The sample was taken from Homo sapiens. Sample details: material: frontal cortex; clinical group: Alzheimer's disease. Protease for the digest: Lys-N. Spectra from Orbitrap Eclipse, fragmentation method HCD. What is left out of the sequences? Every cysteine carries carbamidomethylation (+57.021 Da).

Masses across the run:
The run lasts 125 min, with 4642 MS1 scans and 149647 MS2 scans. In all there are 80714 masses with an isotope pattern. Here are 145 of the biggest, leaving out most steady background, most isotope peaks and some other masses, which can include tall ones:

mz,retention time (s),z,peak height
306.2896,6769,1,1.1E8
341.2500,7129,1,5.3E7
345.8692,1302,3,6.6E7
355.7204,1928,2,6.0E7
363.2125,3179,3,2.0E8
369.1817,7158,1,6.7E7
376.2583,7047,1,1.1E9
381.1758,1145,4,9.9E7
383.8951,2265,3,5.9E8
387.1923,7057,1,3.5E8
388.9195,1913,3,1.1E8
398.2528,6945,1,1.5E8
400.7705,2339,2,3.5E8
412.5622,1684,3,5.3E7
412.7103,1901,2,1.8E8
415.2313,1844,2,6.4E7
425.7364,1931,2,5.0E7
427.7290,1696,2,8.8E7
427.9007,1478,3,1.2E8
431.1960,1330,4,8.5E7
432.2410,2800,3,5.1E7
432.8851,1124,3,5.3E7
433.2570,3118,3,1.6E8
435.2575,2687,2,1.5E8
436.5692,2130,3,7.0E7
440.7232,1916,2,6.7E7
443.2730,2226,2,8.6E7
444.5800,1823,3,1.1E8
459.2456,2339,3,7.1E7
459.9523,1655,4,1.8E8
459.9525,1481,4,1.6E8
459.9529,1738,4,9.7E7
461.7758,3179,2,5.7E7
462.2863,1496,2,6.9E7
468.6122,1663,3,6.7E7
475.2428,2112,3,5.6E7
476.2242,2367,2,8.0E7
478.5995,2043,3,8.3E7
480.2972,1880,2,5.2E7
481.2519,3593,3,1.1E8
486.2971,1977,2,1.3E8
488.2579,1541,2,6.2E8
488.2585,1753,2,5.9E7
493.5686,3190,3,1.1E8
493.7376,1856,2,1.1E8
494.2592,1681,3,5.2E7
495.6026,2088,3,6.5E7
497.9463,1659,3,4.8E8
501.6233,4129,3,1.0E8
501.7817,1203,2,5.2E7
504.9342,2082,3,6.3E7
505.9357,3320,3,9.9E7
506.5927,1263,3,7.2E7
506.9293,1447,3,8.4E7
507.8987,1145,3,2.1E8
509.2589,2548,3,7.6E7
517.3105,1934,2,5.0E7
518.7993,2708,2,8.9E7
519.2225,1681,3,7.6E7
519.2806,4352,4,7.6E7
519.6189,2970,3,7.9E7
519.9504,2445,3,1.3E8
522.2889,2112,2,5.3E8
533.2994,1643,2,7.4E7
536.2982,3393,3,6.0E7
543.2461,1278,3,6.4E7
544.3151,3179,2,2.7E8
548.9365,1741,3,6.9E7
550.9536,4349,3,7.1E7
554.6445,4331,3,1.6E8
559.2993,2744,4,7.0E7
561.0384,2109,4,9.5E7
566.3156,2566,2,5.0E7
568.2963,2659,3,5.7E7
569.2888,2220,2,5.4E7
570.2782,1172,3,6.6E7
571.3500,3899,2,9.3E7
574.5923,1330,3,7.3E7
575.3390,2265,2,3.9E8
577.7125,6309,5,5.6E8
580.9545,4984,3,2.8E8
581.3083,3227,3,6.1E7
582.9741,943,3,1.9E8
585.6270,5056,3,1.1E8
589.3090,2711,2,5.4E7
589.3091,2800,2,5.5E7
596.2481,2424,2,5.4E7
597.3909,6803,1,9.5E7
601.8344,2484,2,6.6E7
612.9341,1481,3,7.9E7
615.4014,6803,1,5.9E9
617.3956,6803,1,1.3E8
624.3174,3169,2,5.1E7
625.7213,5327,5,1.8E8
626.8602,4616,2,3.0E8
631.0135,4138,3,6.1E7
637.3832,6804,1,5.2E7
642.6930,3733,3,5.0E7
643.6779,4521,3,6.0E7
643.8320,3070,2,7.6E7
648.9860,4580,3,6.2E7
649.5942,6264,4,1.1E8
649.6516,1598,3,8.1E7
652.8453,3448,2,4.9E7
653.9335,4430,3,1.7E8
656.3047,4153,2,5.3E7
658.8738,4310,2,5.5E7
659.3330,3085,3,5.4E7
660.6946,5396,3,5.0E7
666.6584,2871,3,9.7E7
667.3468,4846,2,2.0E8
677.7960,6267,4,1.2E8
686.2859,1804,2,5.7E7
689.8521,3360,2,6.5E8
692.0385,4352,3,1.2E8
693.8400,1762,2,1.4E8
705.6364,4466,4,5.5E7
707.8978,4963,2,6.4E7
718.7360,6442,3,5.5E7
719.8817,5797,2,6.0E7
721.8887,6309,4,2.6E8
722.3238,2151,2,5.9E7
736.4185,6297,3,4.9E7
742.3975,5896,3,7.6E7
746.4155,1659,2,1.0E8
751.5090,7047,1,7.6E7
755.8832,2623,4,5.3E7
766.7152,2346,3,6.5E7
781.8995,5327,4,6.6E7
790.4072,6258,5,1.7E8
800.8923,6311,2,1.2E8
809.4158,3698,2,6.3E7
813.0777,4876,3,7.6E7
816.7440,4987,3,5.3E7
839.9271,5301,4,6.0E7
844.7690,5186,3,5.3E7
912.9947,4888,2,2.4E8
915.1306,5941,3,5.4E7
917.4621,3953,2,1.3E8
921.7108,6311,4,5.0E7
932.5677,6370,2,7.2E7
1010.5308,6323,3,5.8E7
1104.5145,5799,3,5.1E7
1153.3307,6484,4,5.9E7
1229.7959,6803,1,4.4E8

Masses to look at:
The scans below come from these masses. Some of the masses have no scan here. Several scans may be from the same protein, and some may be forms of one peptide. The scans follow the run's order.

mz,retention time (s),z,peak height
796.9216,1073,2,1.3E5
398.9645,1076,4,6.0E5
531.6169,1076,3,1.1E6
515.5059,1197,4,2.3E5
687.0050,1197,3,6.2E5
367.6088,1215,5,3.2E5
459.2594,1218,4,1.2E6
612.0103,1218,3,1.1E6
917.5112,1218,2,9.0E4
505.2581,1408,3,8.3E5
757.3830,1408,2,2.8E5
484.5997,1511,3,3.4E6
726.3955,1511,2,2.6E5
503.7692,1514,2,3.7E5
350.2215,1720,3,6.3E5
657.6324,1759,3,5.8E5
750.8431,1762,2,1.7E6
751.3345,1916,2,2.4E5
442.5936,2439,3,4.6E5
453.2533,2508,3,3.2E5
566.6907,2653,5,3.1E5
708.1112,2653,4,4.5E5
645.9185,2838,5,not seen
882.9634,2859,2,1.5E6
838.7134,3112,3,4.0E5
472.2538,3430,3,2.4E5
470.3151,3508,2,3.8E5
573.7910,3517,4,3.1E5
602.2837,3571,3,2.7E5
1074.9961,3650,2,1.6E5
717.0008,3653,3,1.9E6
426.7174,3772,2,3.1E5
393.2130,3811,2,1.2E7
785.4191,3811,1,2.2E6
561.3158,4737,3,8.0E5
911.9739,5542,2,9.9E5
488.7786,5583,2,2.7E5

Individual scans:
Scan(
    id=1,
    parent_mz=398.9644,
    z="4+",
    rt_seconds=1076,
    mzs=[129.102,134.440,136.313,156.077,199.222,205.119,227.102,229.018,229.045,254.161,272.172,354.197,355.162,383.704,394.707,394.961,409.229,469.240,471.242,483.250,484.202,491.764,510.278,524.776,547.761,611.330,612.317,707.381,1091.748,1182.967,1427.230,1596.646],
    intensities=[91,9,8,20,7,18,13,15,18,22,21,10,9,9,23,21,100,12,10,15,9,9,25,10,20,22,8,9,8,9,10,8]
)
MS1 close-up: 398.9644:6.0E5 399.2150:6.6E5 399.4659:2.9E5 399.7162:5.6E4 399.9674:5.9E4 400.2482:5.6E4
Rank 1: KELKPEQETTPRH (0.90)
Source protein: Band 4.1-like protein 1 (EPB41L1, Q9H4G0)
Annotated peaks:
- y1, 156.077
- y3²⁺, 205.119
- PE internal, 227.102
- PR internal, 254.161
- PEQ internal, 355.162
- precursor-NH3⁴⁺, 394.707
- precursor-NH3⁴⁺+i, 394.961
- y3, 409.229
- b8-NH3²⁺, 483.250
- PEQE internal, 484.202
- b8²⁺, 491.764
- y4, 510.278
- y9²⁺, 547.761
- y5, 611.330

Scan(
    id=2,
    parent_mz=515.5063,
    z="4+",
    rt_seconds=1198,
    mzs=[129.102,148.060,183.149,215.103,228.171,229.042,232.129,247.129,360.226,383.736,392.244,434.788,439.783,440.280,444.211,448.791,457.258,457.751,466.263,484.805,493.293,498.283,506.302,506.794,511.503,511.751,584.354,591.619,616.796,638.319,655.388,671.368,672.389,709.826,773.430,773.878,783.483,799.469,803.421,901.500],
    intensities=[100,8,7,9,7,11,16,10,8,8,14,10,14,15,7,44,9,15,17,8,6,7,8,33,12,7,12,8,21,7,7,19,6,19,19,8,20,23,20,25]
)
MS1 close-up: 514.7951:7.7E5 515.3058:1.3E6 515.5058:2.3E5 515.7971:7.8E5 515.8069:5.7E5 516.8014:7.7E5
Rank 1: KGTPEKAN[+0.9840]ERAGLREGSEE (0.85)
Source protein: Band 4.1-like protein 1 (EPB41L1, Q9H4G0)
Annotated peaks:
- y1, 148.060
- y16³⁺, 591.619
- y11²⁺, 616.796
- y13²⁺, 709.826
- y14²⁺, 773.878

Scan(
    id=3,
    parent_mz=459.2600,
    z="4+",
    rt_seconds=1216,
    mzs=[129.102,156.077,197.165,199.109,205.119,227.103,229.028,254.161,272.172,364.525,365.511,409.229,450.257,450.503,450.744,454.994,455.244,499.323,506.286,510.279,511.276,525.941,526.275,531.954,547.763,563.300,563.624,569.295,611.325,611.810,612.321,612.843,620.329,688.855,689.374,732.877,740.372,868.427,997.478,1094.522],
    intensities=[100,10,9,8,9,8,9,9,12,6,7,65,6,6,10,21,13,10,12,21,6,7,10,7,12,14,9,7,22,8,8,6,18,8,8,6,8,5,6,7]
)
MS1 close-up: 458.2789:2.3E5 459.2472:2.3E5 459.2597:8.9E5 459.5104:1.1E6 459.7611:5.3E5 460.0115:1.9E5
Relative to scan 1, the neutral mass is about 241.18 Da heavier. The peaks in common include that scan's y1, y3, y3²⁺, y4, y5 and y9²⁺.
Rank 1: KIKELKPEQETTPRH (0.99)
Source protein: Band 4.1-like protein 1 (EPB41L1, Q9H4G0)
Annotated peaks:
- y1, 156.077
- TP internal, 199.109
- y3²⁺, 205.119
- PE internal, 227.103
- PR internal, 254.161
- y9³⁺, 365.511
- y3, 409.229
- b4, 499.323
- y4, 510.279
- y9²⁺, 547.763
- y5, 611.325
- y10²⁺, 611.810
- y12²⁺, 732.877
- y6, 740.372
- y7, 868.427
- y8, 997.478
- y9, 1094.522

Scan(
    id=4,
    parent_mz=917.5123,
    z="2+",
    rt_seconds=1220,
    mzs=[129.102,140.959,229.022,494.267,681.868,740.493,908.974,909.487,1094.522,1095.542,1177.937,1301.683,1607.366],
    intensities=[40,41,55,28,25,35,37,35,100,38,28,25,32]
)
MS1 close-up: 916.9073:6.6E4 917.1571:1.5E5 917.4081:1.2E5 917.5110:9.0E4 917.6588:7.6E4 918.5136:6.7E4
Rank 1: KIKELKPEQETTPRH (0.60)
Source protein: Band 4.1-like protein 1 (EPB41L1, Q9H4G0), if the peptide is right
Annotated peaks:
- b6, 740.493
- y9, 1094.522

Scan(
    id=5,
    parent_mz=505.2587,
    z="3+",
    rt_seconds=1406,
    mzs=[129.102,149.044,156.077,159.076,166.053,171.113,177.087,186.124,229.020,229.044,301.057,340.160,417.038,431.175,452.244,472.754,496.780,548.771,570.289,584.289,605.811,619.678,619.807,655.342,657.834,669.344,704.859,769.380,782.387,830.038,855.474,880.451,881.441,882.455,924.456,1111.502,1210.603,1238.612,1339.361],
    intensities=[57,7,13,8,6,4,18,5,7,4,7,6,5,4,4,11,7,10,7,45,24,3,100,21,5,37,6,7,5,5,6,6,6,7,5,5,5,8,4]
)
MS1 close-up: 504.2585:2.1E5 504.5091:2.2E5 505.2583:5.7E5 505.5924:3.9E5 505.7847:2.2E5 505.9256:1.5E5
Rank 1: KGEAAAERPGEAAVAS (0.90)
Source protein: Myristoylated alanine-rich C-kinase substrate (MARCKS, P29966)
Annotated peaks:
- y2-H2O, 159.076
- AV internal, 171.113
- y2, 177.087
- b2, 186.124
- b11²⁺, 548.771
- b12²⁺, 584.289
- b13²⁺, 619.807
- b14²⁺, 669.344
- b15²⁺, 704.859
- b13, 1238.612

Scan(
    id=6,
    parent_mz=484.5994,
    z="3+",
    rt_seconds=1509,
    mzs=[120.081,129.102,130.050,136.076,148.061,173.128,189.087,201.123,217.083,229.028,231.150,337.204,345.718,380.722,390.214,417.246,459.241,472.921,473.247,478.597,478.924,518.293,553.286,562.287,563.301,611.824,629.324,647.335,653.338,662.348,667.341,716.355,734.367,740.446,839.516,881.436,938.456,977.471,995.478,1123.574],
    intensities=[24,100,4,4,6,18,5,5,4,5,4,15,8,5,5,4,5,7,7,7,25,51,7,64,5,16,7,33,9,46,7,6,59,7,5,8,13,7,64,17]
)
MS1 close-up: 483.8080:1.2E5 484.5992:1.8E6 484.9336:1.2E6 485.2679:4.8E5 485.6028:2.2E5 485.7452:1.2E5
Rank 1: KTVKGGFSETRIE (0.99)
Source protein: Band 4.1-like protein 1 (EPB41L1, Q9H4G0)
Annotated peaks:
- immonium F, 120.081
- y1-H2O, 130.050
- y1, 148.061
- TV-CO internal, 173.128
- SE-CO internal, 189.087
- TV internal, 201.123
- SE internal, 217.083
- KGGF internal, 390.214
- y3, 417.246
- b9-NH3²⁺, 459.241
- precursor-H2O³⁺, 478.597
- precursor-NH3³⁺, 478.924
- y4, 518.293
- y10-H2O²⁺, 553.286
- y10²⁺, 562.287
- y11²⁺, 611.824
- y5-H2O, 629.324
- y5, 647.335
- y12-H2O²⁺, 653.338
- y12²⁺, 662.348
- y6-H2O, 716.355
- y6, 734.367
- y7, 881.436
- y8, 938.456
- y9-H2O, 977.471
- y9, 995.478
- y10, 1123.574

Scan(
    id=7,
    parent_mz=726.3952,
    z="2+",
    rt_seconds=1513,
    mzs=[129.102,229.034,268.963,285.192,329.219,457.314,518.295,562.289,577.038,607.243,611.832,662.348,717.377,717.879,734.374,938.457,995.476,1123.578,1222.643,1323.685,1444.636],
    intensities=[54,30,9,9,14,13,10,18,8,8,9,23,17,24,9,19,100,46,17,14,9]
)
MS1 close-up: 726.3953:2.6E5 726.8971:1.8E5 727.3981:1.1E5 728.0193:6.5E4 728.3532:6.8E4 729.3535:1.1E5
Same neutral mass as scan 6, at another charge and at about the same time. Shared peaks include that scan's y4, y6, y8, y9, y10, y10²⁺, y11²⁺ and y12²⁺.
Rank 1: KTVKGGFSETRIE (0.99)
Source protein: Band 4.1-like protein 1 (EPB41L1, Q9H4G0)
Annotated peaks:
- VKG internal, 285.192
- b3, 329.219
- b4, 457.314
- y4, 518.295
- y10²⁺, 562.289
- y11²⁺, 611.832
- y12²⁺, 662.348
- precursor-NH3²⁺, 717.879
- y6, 734.374
- y8, 938.457
- y9, 995.476
- y10, 1123.578
- y11, 1222.643
- y12, 1323.685

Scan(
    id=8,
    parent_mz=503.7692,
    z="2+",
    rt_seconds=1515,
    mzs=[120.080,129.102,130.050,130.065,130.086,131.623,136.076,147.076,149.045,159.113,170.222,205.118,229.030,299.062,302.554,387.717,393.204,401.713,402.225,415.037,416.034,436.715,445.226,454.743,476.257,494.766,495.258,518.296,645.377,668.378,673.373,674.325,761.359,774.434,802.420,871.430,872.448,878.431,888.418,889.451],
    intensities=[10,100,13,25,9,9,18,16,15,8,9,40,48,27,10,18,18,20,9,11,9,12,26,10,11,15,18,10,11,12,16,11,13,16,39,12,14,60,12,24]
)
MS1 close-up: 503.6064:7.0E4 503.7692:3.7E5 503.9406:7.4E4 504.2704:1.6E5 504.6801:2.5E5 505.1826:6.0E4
Rank 1: KTRTWESV (0.70)
Source protein: ADP-sugar pyrophosphatase (NUDT5, Q9UKK9), if the peptide is right
Annotated peaks:
- y2, 205.118
- b6-NH3²⁺, 393.204
- b6²⁺, 401.713
- b7-NH3²⁺, 436.715
- b7²⁺, 445.226
- precursor-H2O²⁺, 494.766
- precursor-NH3²⁺, 495.258
- a5, 645.377
- b5, 673.373
- b6, 802.420
- b7-H2O, 871.430
- y7, 878.431
- b7, 889.451

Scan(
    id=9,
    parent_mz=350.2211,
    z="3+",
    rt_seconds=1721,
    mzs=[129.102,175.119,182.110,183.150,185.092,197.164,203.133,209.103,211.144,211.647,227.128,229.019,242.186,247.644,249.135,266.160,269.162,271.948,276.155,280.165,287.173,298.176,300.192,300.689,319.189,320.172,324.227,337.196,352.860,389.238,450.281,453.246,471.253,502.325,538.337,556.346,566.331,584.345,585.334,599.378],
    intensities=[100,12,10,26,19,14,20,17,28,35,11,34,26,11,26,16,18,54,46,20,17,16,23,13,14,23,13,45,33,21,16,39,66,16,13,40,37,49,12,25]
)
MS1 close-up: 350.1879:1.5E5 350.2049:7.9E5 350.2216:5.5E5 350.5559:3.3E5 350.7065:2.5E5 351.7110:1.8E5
Rank 1: KHAIPIIKE (0.99)
Source protein: ATP-dependent RNA helicase DDX3X (DDX3X, O00571)
Annotated peaks:
- b2-NH3, 249.135
- b2, 266.160
- y2, 276.155
- y5²⁺, 300.192
- b3-H2O, 319.189
- b3-NH3, 320.172
- IPI internal, 324.227
- b3, 337.196
- y3, 389.238
- b4, 450.281
- y4, 502.325
- y5, 599.378

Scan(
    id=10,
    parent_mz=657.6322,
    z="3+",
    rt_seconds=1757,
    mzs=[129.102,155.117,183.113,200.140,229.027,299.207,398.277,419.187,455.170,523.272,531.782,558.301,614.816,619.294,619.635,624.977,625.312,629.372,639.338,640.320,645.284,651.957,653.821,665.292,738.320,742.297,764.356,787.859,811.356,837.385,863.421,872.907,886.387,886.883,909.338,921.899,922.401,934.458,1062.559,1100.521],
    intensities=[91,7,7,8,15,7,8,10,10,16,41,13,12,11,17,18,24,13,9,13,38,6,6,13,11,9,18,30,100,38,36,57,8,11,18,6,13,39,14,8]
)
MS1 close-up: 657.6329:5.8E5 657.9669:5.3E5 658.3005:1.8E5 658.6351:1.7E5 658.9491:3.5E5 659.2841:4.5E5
Rank 1: KAVVYRETDPS[+79.9663]PEERD (0.90)
Source protein: Band 4.1-like protein 1 (EPB41L1, Q9H4G0)
Annotated peaks:
- b2-NH3, 183.113
- b2, 200.140
- b3, 299.207
- b4, 398.277
- y3, 419.187
- y7²⁺, 455.170
- b9-NH3²⁺, 523.272
- b9²⁺, 531.782
- b11-H3PO4²⁺, 614.816
- precursor-H3PO4³⁺, 624.977
- precursor-H3PO4³⁺+i, 625.312
- y5, 645.284
- precursor-NH3³⁺, 651.957
- y12-H3PO4²⁺, 738.320
- y13-H3PO4²⁺, 787.859
- y7-H3PO4, 811.356
- y14-H3PO4²⁺, 837.385
- y15-H3PO4²⁺, 872.907
- y14²⁺, 886.387
- y14²⁺+i, 886.883
- y7, 909.338
- y15²⁺, 921.899
- y15²⁺+i, 922.401
- b9, 1062.559

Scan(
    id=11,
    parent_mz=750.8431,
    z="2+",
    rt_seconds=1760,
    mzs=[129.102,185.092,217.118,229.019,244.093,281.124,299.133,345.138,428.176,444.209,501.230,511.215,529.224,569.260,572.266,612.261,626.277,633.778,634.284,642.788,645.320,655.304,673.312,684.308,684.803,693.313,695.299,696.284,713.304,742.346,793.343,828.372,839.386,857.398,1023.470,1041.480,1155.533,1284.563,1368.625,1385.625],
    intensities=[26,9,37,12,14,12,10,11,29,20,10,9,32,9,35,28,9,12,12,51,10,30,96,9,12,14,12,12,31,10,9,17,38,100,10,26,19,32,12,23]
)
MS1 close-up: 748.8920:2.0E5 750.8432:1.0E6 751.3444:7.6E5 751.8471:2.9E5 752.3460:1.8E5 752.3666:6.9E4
Rank 1: KAEDGATPSPSNETP (0.99)
Source protein: Myristoylated alanine-rich C-kinase substrate (MARCKS, P29966)
Annotated peaks:
- PS internal, 185.092
- y2, 217.118
- NE internal, 244.093
- PSN-H2O internal, 281.124
- PSN internal, 299.133
- NET internal, 345.138
- PSNE internal, 428.176
- b4, 444.209
- b5, 501.230
- y5-H2O, 529.224
- b12-H2O²⁺, 569.260
- b6, 572.266
- PSPSNE internal, 612.261
- y6-H2O, 626.277
- b13-H2O²⁺, 633.778
- b13-NH3²⁺, 634.284
- b13²⁺, 642.788
- a7, 645.320
- b7-H2O, 655.304
- b7, 673.312
- b14-H2O²⁺, 684.308
- b14-NH3²⁺, 684.803
- b14²⁺, 693.313
- y7-H2O, 713.304
- y8, 828.372
- b9-H2O, 839.386
- b9, 857.398
- b11-H2O, 1023.470
- b11, 1041.480
- b12, 1155.533
- b13, 1284.563
- b14, 1385.625

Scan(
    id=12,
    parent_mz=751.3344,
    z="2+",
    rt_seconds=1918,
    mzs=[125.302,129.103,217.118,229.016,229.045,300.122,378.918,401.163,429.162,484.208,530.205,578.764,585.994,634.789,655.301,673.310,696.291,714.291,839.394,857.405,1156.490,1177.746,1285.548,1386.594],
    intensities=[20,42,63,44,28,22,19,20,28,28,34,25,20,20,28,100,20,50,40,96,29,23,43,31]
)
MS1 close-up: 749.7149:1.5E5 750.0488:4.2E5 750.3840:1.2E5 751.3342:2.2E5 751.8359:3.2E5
Relative to scan 11, the neutral mass is about 0.98 Da heavier. Recurring here: scan 11's b7, b9 and y2. Shifted by that mass: scan 11's b12 to 1156.490, b13 to 1285.548, b14 to 1386.594.
Rank 1: KAEDGATPSPSN[+0.9840]ETP (0.90)
Source protein: Myristoylated alanine-rich C-kinase substrate (MARCKS, P29966)
Annotated peaks:
- y2, 217.118
- PSN[+0.9840]E internal, 429.162
- b5-NH3, 484.208
- y5-H2O, 530.205
- b12²⁺, 578.764
- b7-H2O, 655.301
- b7, 673.310
- y7-H2O, 714.291
- b9-H2O, 839.394
- b9, 857.405
- b12, 1156.490
- b13, 1285.548
- b14, 1386.594

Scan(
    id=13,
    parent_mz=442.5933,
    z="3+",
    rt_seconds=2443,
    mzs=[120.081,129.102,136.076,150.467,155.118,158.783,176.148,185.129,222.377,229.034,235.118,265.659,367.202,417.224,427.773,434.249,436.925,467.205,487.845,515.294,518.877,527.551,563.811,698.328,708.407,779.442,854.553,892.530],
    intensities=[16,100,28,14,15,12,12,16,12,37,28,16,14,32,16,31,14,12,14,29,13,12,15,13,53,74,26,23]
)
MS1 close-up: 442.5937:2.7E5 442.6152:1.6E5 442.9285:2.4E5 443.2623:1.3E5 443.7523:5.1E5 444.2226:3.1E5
Rank 1: KAPHLAYLRTGV (0.90)
Source protein: Acetyl-CoA acetyltransferase, cytosolic (ACAT2, Q9BWD1)
Annotated peaks:
- immonium Y, 136.076
- LA internal, 185.129
- PH internal, 235.118
- b5-NH3²⁺, 265.659
- b4-NH3, 417.224
- b4, 434.249
- precursor-NH3³⁺, 436.925
- y9²⁺, 515.294
- y10²⁺, 563.811
- y6, 708.407
- y7, 779.442
- y8, 892.530

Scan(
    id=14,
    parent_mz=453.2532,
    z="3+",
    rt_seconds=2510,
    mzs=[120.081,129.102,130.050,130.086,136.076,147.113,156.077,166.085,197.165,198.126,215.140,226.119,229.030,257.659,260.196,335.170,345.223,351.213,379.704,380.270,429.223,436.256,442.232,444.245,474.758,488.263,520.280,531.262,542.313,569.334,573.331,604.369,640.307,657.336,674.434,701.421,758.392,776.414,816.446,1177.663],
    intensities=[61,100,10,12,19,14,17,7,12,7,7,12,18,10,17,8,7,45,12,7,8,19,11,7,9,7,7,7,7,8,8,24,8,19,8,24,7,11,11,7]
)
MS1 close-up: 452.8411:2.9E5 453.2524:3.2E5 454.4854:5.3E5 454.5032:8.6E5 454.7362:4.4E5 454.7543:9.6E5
Rank 1: KNWLDPSKEIK (0.99)
Source protein: Band 4.1-like protein 1 (EPB41L1, Q9H4G0)
Annotated peaks:
- y1-H2O, 129.102
- y1-NH3, 130.086
- y1, 147.113
- b2-NH3, 226.119
- y2, 260.196
- y6²⁺, 351.213
- b3, 429.223
- PSKE internal, 442.232
- b4, 542.313
- y5, 604.369
- b5-NH3, 640.307
- b5, 657.336
- y6, 701.421
- y7, 816.446

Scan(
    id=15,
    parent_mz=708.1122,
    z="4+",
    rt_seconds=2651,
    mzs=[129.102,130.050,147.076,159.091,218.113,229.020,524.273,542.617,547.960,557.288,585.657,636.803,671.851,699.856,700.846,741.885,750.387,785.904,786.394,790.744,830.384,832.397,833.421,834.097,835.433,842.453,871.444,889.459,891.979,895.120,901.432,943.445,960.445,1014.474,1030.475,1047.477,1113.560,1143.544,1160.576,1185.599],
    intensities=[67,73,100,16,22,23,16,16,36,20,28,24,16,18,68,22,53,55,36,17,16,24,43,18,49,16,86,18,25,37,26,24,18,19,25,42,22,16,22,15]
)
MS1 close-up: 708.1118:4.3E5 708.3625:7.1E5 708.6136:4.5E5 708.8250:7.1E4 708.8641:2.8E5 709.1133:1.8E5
Rank 1: KWQVSREDQDKVAVLSQNRTENAQ (0.90)
Source protein: Acetyl-CoA acetyltransferase, cytosolic (ACAT2, Q9BWD1)
Annotated peaks:
- y1-NH3, 130.050
- y1, 147.076
- immonium W, 159.091
- y2, 218.113
- b13³⁺, 524.273
- b14³⁺, 557.288
- b10²⁺, 636.803
- b11²⁺, 700.846
- b12²⁺, 750.387
- b13²⁺, 785.904
- y7, 832.397
- b21³⁺, 833.421
- b14²⁺, 835.433
- b22³⁺, 871.444
- b15²⁺, 891.979
- b23³⁺, 895.120
- y8, 960.445
- y18-NH3²⁺, 1014.474
- y9, 1047.477
- y10-NH3, 1143.544
- y10, 1160.576
- y21-NH3²⁺, 1185.599

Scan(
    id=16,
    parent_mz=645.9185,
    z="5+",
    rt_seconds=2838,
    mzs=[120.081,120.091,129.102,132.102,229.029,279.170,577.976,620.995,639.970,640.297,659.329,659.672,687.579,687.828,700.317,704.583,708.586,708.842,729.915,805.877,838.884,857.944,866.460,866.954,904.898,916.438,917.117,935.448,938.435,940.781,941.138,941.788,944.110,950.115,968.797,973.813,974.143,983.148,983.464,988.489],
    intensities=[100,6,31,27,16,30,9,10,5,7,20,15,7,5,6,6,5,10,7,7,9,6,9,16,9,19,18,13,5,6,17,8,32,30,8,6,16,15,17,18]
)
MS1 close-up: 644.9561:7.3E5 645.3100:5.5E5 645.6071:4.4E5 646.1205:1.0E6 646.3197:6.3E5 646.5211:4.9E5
Rank 1: KVKPPRPRAPESDTGDEDQDQERDTVFL (0.90)
Source protein: Band 4.1-like protein 1 (EPB41L1, Q9H4G0)
Annotated peaks:
- immonium F, 120.081
- y1, 132.102
- y2, 279.170
- b16³⁺, 577.976
- b17³⁺, 620.995
- b18³⁺, 659.329
- b13²⁺, 729.915
- b16-NH3²⁺, 857.944
- b16²⁺, 866.460
- b16²⁺+i, 866.954
- b24³⁺, 916.438
- b25³⁺, 950.115
- b26³⁺, 983.148
- b18²⁺, 988.489

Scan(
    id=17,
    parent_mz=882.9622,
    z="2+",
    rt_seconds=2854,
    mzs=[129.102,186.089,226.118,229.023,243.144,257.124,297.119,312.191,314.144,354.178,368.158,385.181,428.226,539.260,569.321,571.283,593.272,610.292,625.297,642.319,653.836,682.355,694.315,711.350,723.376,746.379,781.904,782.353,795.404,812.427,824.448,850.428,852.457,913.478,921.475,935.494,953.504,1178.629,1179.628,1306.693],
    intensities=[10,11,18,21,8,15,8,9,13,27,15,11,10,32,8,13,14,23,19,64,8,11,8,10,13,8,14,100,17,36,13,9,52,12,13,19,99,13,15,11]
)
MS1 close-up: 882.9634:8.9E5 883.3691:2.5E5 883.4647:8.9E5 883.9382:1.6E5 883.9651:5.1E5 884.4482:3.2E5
Rank 1: KEQGQAPITPQQGQALA (0.99)
Source protein: Rho-related GTP-binding protein RhoG (RHOG, P84095)
Annotated peaks:
- QG internal, 186.089
- PQ internal, 226.118
- QQ internal, 257.124
- PIT internal, 312.191
- QGQ internal, 314.144
- PQQ internal, 354.178
- QGQA internal, 385.181
- PQQGQ internal, 539.260
- b5, 571.283
- PQQGQA internal, 610.292
- b6-NH3, 625.297
- b6, 642.319
- b12²⁺, 653.836
- b13²⁺, 682.355
- b14²⁺, 746.379
- b15²⁺, 781.904
- y8-NH3, 795.404
- y8, 812.427
- b8, 852.457
- y9, 913.478
- b9-H2O, 935.494
- b9, 953.504
- b11, 1178.629
- b11+i, 1179.628
- b12, 1306.693

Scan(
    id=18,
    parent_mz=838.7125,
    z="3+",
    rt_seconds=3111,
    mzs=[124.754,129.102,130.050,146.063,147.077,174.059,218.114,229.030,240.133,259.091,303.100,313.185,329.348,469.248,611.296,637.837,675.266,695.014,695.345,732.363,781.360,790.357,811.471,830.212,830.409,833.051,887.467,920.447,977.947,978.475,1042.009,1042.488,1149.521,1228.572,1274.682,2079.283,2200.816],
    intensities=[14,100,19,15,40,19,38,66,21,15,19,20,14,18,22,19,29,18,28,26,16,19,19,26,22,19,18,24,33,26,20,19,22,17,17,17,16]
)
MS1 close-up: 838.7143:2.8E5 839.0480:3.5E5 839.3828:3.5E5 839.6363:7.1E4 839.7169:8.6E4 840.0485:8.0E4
Rank 1: [+42.0106]-MEEKDYSEADGLSERTTPSKAQ (0.90)
Source protein: Band 4.1-like protein 1 (EPB41L1, Q9H4G0)
Annotated peaks:
- y1-NH3, 130.050
- a1, 146.063
- y1, 147.077
- b1, 174.059
- y2, 218.114
- b2, 303.100
- PSK internal, 313.185
- y12²⁺, 637.837
- b5, 675.266
- y13²⁺, 695.345
- y16-NH3²⁺, 830.409
- precursor-NH3³⁺, 833.051
- y17²⁺, 920.447
- y18²⁺, 977.947
- y19²⁺, 1042.009
- y12, 1274.682

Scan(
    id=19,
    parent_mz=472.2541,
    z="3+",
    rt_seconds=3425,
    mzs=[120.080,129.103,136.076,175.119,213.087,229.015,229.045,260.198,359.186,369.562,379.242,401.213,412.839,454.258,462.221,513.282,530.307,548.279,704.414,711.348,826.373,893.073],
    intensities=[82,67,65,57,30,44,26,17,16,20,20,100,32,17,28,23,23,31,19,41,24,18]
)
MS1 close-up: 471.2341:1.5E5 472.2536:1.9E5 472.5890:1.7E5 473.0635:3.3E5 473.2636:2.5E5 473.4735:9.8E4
Rank 1: KIHIPDYFPER (0.99)
Source protein: BTB/POZ domain-containing protein KCTD8 (KCTD8, Q6ZWB6)
Annotated peaks:
- immonium F, 120.080
- immonium Y, 136.076
- y1, 175.119
- PD internal, 213.087
- b3, 379.242
- y3, 401.213
- y7²⁺, 462.221
- y4, 548.279
- b6, 704.414
- y5, 711.348
- y6, 826.373

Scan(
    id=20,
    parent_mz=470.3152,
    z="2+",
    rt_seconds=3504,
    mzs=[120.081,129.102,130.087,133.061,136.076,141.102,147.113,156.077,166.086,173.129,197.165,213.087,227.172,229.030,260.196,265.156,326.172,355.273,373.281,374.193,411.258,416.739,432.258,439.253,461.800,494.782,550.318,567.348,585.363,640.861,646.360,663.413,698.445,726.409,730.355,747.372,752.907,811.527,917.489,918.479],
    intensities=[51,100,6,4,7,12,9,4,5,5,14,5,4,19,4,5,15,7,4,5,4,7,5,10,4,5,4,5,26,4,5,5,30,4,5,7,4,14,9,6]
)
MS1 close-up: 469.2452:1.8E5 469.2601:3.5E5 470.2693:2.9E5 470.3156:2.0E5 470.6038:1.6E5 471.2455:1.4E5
Rank 1: KILPDILK (0.95)
Source protein: Cystathionine beta-synthase (CBS, P35520)
Annotated peaks:
- y1-H2O, 129.102
- y1-NH3, 130.087
- y1, 147.113
- y2, 260.196
- LPD internal, 326.172
- b3, 355.273
- y3, 373.281
- ILPD internal, 439.253
- precursor-NH3²⁺, 461.800
- b5-NH3, 550.318
- b5, 567.348
- y5, 585.363
- b6-NH3, 663.413
- y6, 698.445
- y7, 811.527

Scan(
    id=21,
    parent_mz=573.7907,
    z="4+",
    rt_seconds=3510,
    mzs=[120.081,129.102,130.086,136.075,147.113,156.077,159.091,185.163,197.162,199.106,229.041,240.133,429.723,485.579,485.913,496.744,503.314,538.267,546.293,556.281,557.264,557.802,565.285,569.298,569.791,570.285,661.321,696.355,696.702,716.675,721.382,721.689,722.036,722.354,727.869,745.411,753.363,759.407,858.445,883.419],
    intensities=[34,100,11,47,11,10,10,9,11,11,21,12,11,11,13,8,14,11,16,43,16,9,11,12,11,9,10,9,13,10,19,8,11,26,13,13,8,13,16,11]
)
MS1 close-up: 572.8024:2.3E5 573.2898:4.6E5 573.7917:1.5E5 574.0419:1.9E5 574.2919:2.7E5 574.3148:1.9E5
Rank 1: KTYRGMTPGEAEIHFLENAK (0.90)
Source protein: Band 4.1-like protein 1 (EPB41L1, Q9H4G0)
Annotated peaks:
- immonium F, 120.081
- y1-H2O, 129.102
- y1-NH3, 130.086
- immonium Y, 136.075
- y1, 147.113
- y7²⁺, 429.723
- y13³⁺, 485.579
- y13³⁺+i, 485.913
- b9²⁺, 496.744
- precursor-H2O⁴⁺, 569.298
- b12²⁺, 661.321
- y6, 721.382
- y13²⁺, 727.869
- y7, 858.445

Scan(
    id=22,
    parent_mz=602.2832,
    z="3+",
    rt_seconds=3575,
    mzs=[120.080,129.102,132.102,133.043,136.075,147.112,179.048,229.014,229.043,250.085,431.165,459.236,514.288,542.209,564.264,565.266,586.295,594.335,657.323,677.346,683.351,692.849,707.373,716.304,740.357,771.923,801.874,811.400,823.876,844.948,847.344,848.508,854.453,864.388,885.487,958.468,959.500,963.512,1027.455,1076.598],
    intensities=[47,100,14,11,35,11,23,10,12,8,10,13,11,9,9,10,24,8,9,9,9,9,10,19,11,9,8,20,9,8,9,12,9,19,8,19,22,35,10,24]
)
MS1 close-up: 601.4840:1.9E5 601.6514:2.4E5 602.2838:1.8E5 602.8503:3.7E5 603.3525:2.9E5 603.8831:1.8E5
Rank 1: KGCAFLTYCERESAL (0.90)
Source protein: CUGBP Elav-like family member 4 (CELF4, Q9BZC1)
Annotated peaks:
- immonium F, 120.080
- y1, 132.102
- immonium C(cam), 133.043
- immonium Y, 136.075
- b5, 564.264
- b6, 677.346
- y7, 864.388
- y8, 1027.455
Probably mixed in: KAPQEADAFMGVESGHM, charge 3, m/z 602.27; its peaks: y7 716.304, b7 740.357, b8 811.400, y8 847.344, b9 958.468

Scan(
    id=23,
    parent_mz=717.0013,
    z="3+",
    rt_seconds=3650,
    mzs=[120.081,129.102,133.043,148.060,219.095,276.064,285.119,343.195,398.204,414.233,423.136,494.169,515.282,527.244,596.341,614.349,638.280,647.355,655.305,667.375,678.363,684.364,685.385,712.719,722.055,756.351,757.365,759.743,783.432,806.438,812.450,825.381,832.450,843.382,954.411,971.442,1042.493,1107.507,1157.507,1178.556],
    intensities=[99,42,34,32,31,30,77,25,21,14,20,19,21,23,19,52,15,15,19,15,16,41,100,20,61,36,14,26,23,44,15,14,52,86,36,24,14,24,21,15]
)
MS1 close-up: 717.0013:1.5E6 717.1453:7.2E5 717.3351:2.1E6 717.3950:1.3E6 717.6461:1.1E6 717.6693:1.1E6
Rank 1: KDVATVAFCDAQSTQEIHE (0.99)
Source protein: C-terminal-binding protein 1 (CTBP1, Q13363)
Annotated peaks:
- immonium F, 120.081
- immonium C(cam), 133.043
- y1, 148.060
- CD internal, 276.064
- y2, 285.119
- b3, 343.195
- y3, 398.204
- b4, 414.233
- FCD internal, 423.136
- AFCD internal, 494.169
- b5, 515.282
- y4, 527.244
- b6-H2O, 596.341
- b6, 614.349
- y5-NH3, 638.280
- y5, 655.305
- b7-H2O, 667.375
- b7, 685.385
- y6, 756.351
- y7-H2O, 825.381
- b8, 832.450
- y7, 843.382
- y8-NH3, 954.411
- y8, 971.442
- b10, 1107.507
- y10, 1157.507
- b11, 1178.556

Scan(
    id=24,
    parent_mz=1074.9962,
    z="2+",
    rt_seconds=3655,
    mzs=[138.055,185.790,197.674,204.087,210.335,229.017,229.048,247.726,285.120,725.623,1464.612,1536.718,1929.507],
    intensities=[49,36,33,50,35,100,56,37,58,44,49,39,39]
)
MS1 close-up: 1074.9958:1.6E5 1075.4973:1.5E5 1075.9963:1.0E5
Rank 1: KDVATVAFCDAQSTQEIHE (0.60)
Source protein: C-terminal-binding protein 1 (CTBP1, Q13363), if the peptide is right
Annotated peaks:
- y2, 285.120
- y12, 1464.612

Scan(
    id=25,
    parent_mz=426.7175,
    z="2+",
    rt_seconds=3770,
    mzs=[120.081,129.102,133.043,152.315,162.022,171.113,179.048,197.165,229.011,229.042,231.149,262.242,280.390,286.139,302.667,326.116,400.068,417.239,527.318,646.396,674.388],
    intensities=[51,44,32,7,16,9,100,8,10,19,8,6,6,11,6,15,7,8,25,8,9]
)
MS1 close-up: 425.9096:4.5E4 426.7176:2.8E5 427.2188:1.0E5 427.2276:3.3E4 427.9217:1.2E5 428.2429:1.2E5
Rank 1: KIGLDFC (0.90)
Source protein: ATP-dependent RNA helicase DDX3X (DDX3X, O00571) (or a close relative)
Annotated peaks:
- immonium F, 120.081
- immonium C(cam), 133.043
- IG internal, 171.113
- y1, 179.048
- GLD internal, 286.139
- y2, 326.116
- b5, 527.318
- a6, 646.396
- b6, 674.388

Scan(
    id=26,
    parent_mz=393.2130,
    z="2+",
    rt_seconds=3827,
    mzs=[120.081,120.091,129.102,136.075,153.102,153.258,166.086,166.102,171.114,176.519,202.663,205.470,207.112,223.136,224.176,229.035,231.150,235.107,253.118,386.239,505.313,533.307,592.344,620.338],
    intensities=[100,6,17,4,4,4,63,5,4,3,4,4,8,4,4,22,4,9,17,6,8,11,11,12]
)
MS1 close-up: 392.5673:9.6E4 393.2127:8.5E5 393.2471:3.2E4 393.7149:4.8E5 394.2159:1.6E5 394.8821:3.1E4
Rank 1: KLSGFSF (0.95)
Source protein: Myristoylated alanine-rich C-kinase substrate (MARCKS, P29966)
Annotated peaks:
- immonium F, 120.081
- y1, 166.086
- b2-H2O, 224.176
- y2-H2O, 235.107
- y2, 253.118
- b4, 386.239
- a5, 505.313
- b5, 533.307
- a6, 592.344
- b6, 620.338

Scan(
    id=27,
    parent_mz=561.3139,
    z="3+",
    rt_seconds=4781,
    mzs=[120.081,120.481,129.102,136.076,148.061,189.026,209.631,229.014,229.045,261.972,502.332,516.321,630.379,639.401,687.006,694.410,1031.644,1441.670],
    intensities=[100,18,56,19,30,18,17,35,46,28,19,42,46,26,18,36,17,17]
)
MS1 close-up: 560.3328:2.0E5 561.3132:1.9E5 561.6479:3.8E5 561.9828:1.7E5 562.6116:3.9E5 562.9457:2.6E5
Rank 1: KGAPRLPPTLLDQFE (0.90)
Source protein: Disks large-associated protein 3 (DLGAP3, O95886)
Annotated peaks:
- b3-H2O²⁺, 120.081
- y1, 148.061
- b10²⁺, 516.321
- b12²⁺, 630.379
- b13²⁺, 694.410
- b10, 1031.644

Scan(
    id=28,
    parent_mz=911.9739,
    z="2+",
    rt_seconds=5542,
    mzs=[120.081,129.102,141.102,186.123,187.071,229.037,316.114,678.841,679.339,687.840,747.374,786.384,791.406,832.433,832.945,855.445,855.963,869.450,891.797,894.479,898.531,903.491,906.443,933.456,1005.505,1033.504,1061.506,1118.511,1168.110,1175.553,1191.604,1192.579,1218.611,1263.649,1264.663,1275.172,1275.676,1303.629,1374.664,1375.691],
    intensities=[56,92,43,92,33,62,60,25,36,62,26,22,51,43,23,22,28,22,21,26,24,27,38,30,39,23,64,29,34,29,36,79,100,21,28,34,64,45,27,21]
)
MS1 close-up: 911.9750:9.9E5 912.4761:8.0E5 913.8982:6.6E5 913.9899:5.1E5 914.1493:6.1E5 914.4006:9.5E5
Rank 1: [+42.0106]-SGELSNRFQGGKAFGLL (0.99)
Source protein: Allograft inflammatory factor 1-like (AIF1L, Q9BQI0)
Annotated peaks:
- immonium F, 120.081
- b2, 187.071
- b3, 316.114
- b13-H2O²⁺, 678.841
- b13-NH3²⁺, 679.339
- b13²⁺, 687.840
- b7, 786.384
- b8, 933.456
- a9, 1033.504
- b9, 1061.506
- b10, 1118.511
- b11, 1175.553
- b12, 1303.629
- b13, 1374.664

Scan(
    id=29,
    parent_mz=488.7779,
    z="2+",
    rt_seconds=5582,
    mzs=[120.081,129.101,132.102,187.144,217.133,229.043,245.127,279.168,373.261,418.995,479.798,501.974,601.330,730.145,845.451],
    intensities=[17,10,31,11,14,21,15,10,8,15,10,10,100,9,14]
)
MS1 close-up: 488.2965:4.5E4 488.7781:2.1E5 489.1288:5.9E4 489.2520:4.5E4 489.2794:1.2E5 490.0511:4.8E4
Rank 1: KPFEVPFL (0.80)
Source protein: ADP-sugar pyrophosphatase (NUDT5, Q9UKK9), if the peptide is right
Annotated peaks:
- immonium F, 120.081
- y1, 132.102
- PF-CO internal, 217.133
- PF internal, 245.127
- y2, 279.168
- b5, 601.330
- b7, 845.451

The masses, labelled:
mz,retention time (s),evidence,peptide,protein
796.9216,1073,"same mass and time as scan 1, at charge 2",KELKPEQETTPRH,EPB41L1
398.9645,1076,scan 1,KELKPEQETTPRH,EPB41L1
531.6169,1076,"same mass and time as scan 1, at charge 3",KELKPEQETTPRH,EPB41L1
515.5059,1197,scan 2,KGTPEKAN[+0.9840]ERAGLREGSEE,EPB41L1
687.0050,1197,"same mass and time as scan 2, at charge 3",KGTPEKAN[+0.9840]ERAGLREGSEE,EPB41L1
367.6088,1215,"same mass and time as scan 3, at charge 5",KIKELKPEQETTPRH,EPB41L1
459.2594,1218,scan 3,KIKELKPEQETTPRH,EPB41L1
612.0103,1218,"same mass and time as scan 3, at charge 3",KIKELKPEQETTPRH,EPB41L1
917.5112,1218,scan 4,KIKELKPEQETTPRH (uncertain),"EPB41L1, if the peptide is right"
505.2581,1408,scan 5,KGEAAAERPGEAAVAS,MARCKS
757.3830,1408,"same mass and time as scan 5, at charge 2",KGEAAAERPGEAAVAS,MARCKS
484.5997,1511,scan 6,KTVKGGFSETRIE,EPB41L1
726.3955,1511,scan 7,KTVKGGFSETRIE,EPB41L1
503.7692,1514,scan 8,KTRTWESV (uncertain),"NUDT5, if the peptide is right"
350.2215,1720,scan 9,KHAIPIIKE,DDX3X
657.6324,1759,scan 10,KAVVYRETDPS[+79.9663]PEERD,EPB41L1
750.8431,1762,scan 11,KAEDGATPSPSNETP,MARCKS
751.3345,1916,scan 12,KAEDGATPSPSN[+0.9840]ETP,MARCKS
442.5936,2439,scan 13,KAPHLAYLRTGV,ACAT2
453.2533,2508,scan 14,KNWLDPSKEIK,EPB41L1
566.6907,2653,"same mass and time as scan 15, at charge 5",KWQVSREDQDKVAVLSQNRTENAQ,ACAT2
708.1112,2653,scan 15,KWQVSREDQDKVAVLSQNRTENAQ,ACAT2
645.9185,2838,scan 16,KVKPPRPRAPESDTGDEDQDQERDTVFL,EPB41L1
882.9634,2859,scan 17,KEQGQAPITPQQGQALA,RHOG
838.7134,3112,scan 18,[+42.0106]-MEEKDYSEADGLSERTTPSKAQ,EPB41L1
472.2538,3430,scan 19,KIHIPDYFPER,KCTD8
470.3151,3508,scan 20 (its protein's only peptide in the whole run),KILPDILK,CBS (rests on one peptide)
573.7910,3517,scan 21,KTYRGMTPGEAEIHFLENAK,EPB41L1
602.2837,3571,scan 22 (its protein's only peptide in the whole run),KGCAFLTYCERESAL,CELF4 (rests on one peptide)
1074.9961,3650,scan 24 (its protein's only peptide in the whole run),KDVATVAFCDAQSTQEIHE (uncertain),"CTBP1, if the peptide is right (rests on one peptide)"
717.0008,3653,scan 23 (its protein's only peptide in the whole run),KDVATVAFCDAQSTQEIHE,CTBP1 (rests on one peptide)
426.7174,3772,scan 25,KIGLDFC,DDX3X (or a close relative)
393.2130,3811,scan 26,KLSGFSF,MARCKS
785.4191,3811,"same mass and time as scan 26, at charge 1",KLSGFSF,MARCKS
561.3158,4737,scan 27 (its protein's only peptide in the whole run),KGAPRLPPTLLDQFE,DLGAP3 (rests on one peptide)
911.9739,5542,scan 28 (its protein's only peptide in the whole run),[+42.0106]-SGELSNRFQGGKAFGLL,AIF1L (rests on one peptide)
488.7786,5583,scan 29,KPFEVPFL (uncertain),"NUDT5, if the peptide is right"

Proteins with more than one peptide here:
- Scans 1, 2, 3, 6, 7, 10, 14, 16, 18 and 21: 9 peptides of Band 4.1-like protein 1 (EPB41L1, Q9H4G0). These scans cover residues 63-84, 149-159, 259-278, 478-492, 548-594, 813-825 and 860-875 of its 881 residues. Scan 4 may belong here too.
- Scans 5, 11, 12 and 26: 3 peptides of Myristoylated alanine-rich C-kinase substrate (MARCKS, P29966). These scans cover residues 11-26, 137-151 and 165-171 of its 332 residues.
- Scans 9 and 25: 2 peptides of ATP-dependent RNA helicase DDX3X (DDX3X, O00571). These scans cover residues 208-216 and 335-341 of its 662 residues. 1 of the peptides could also come from a close relative.
- Scans 13 and 15: 2 peptides of Acetyl-CoA acetyltransferase, cytosolic (ACAT2, Q9BWD1). These scans cover residues 124-135 and 170-193 of its 397 residues.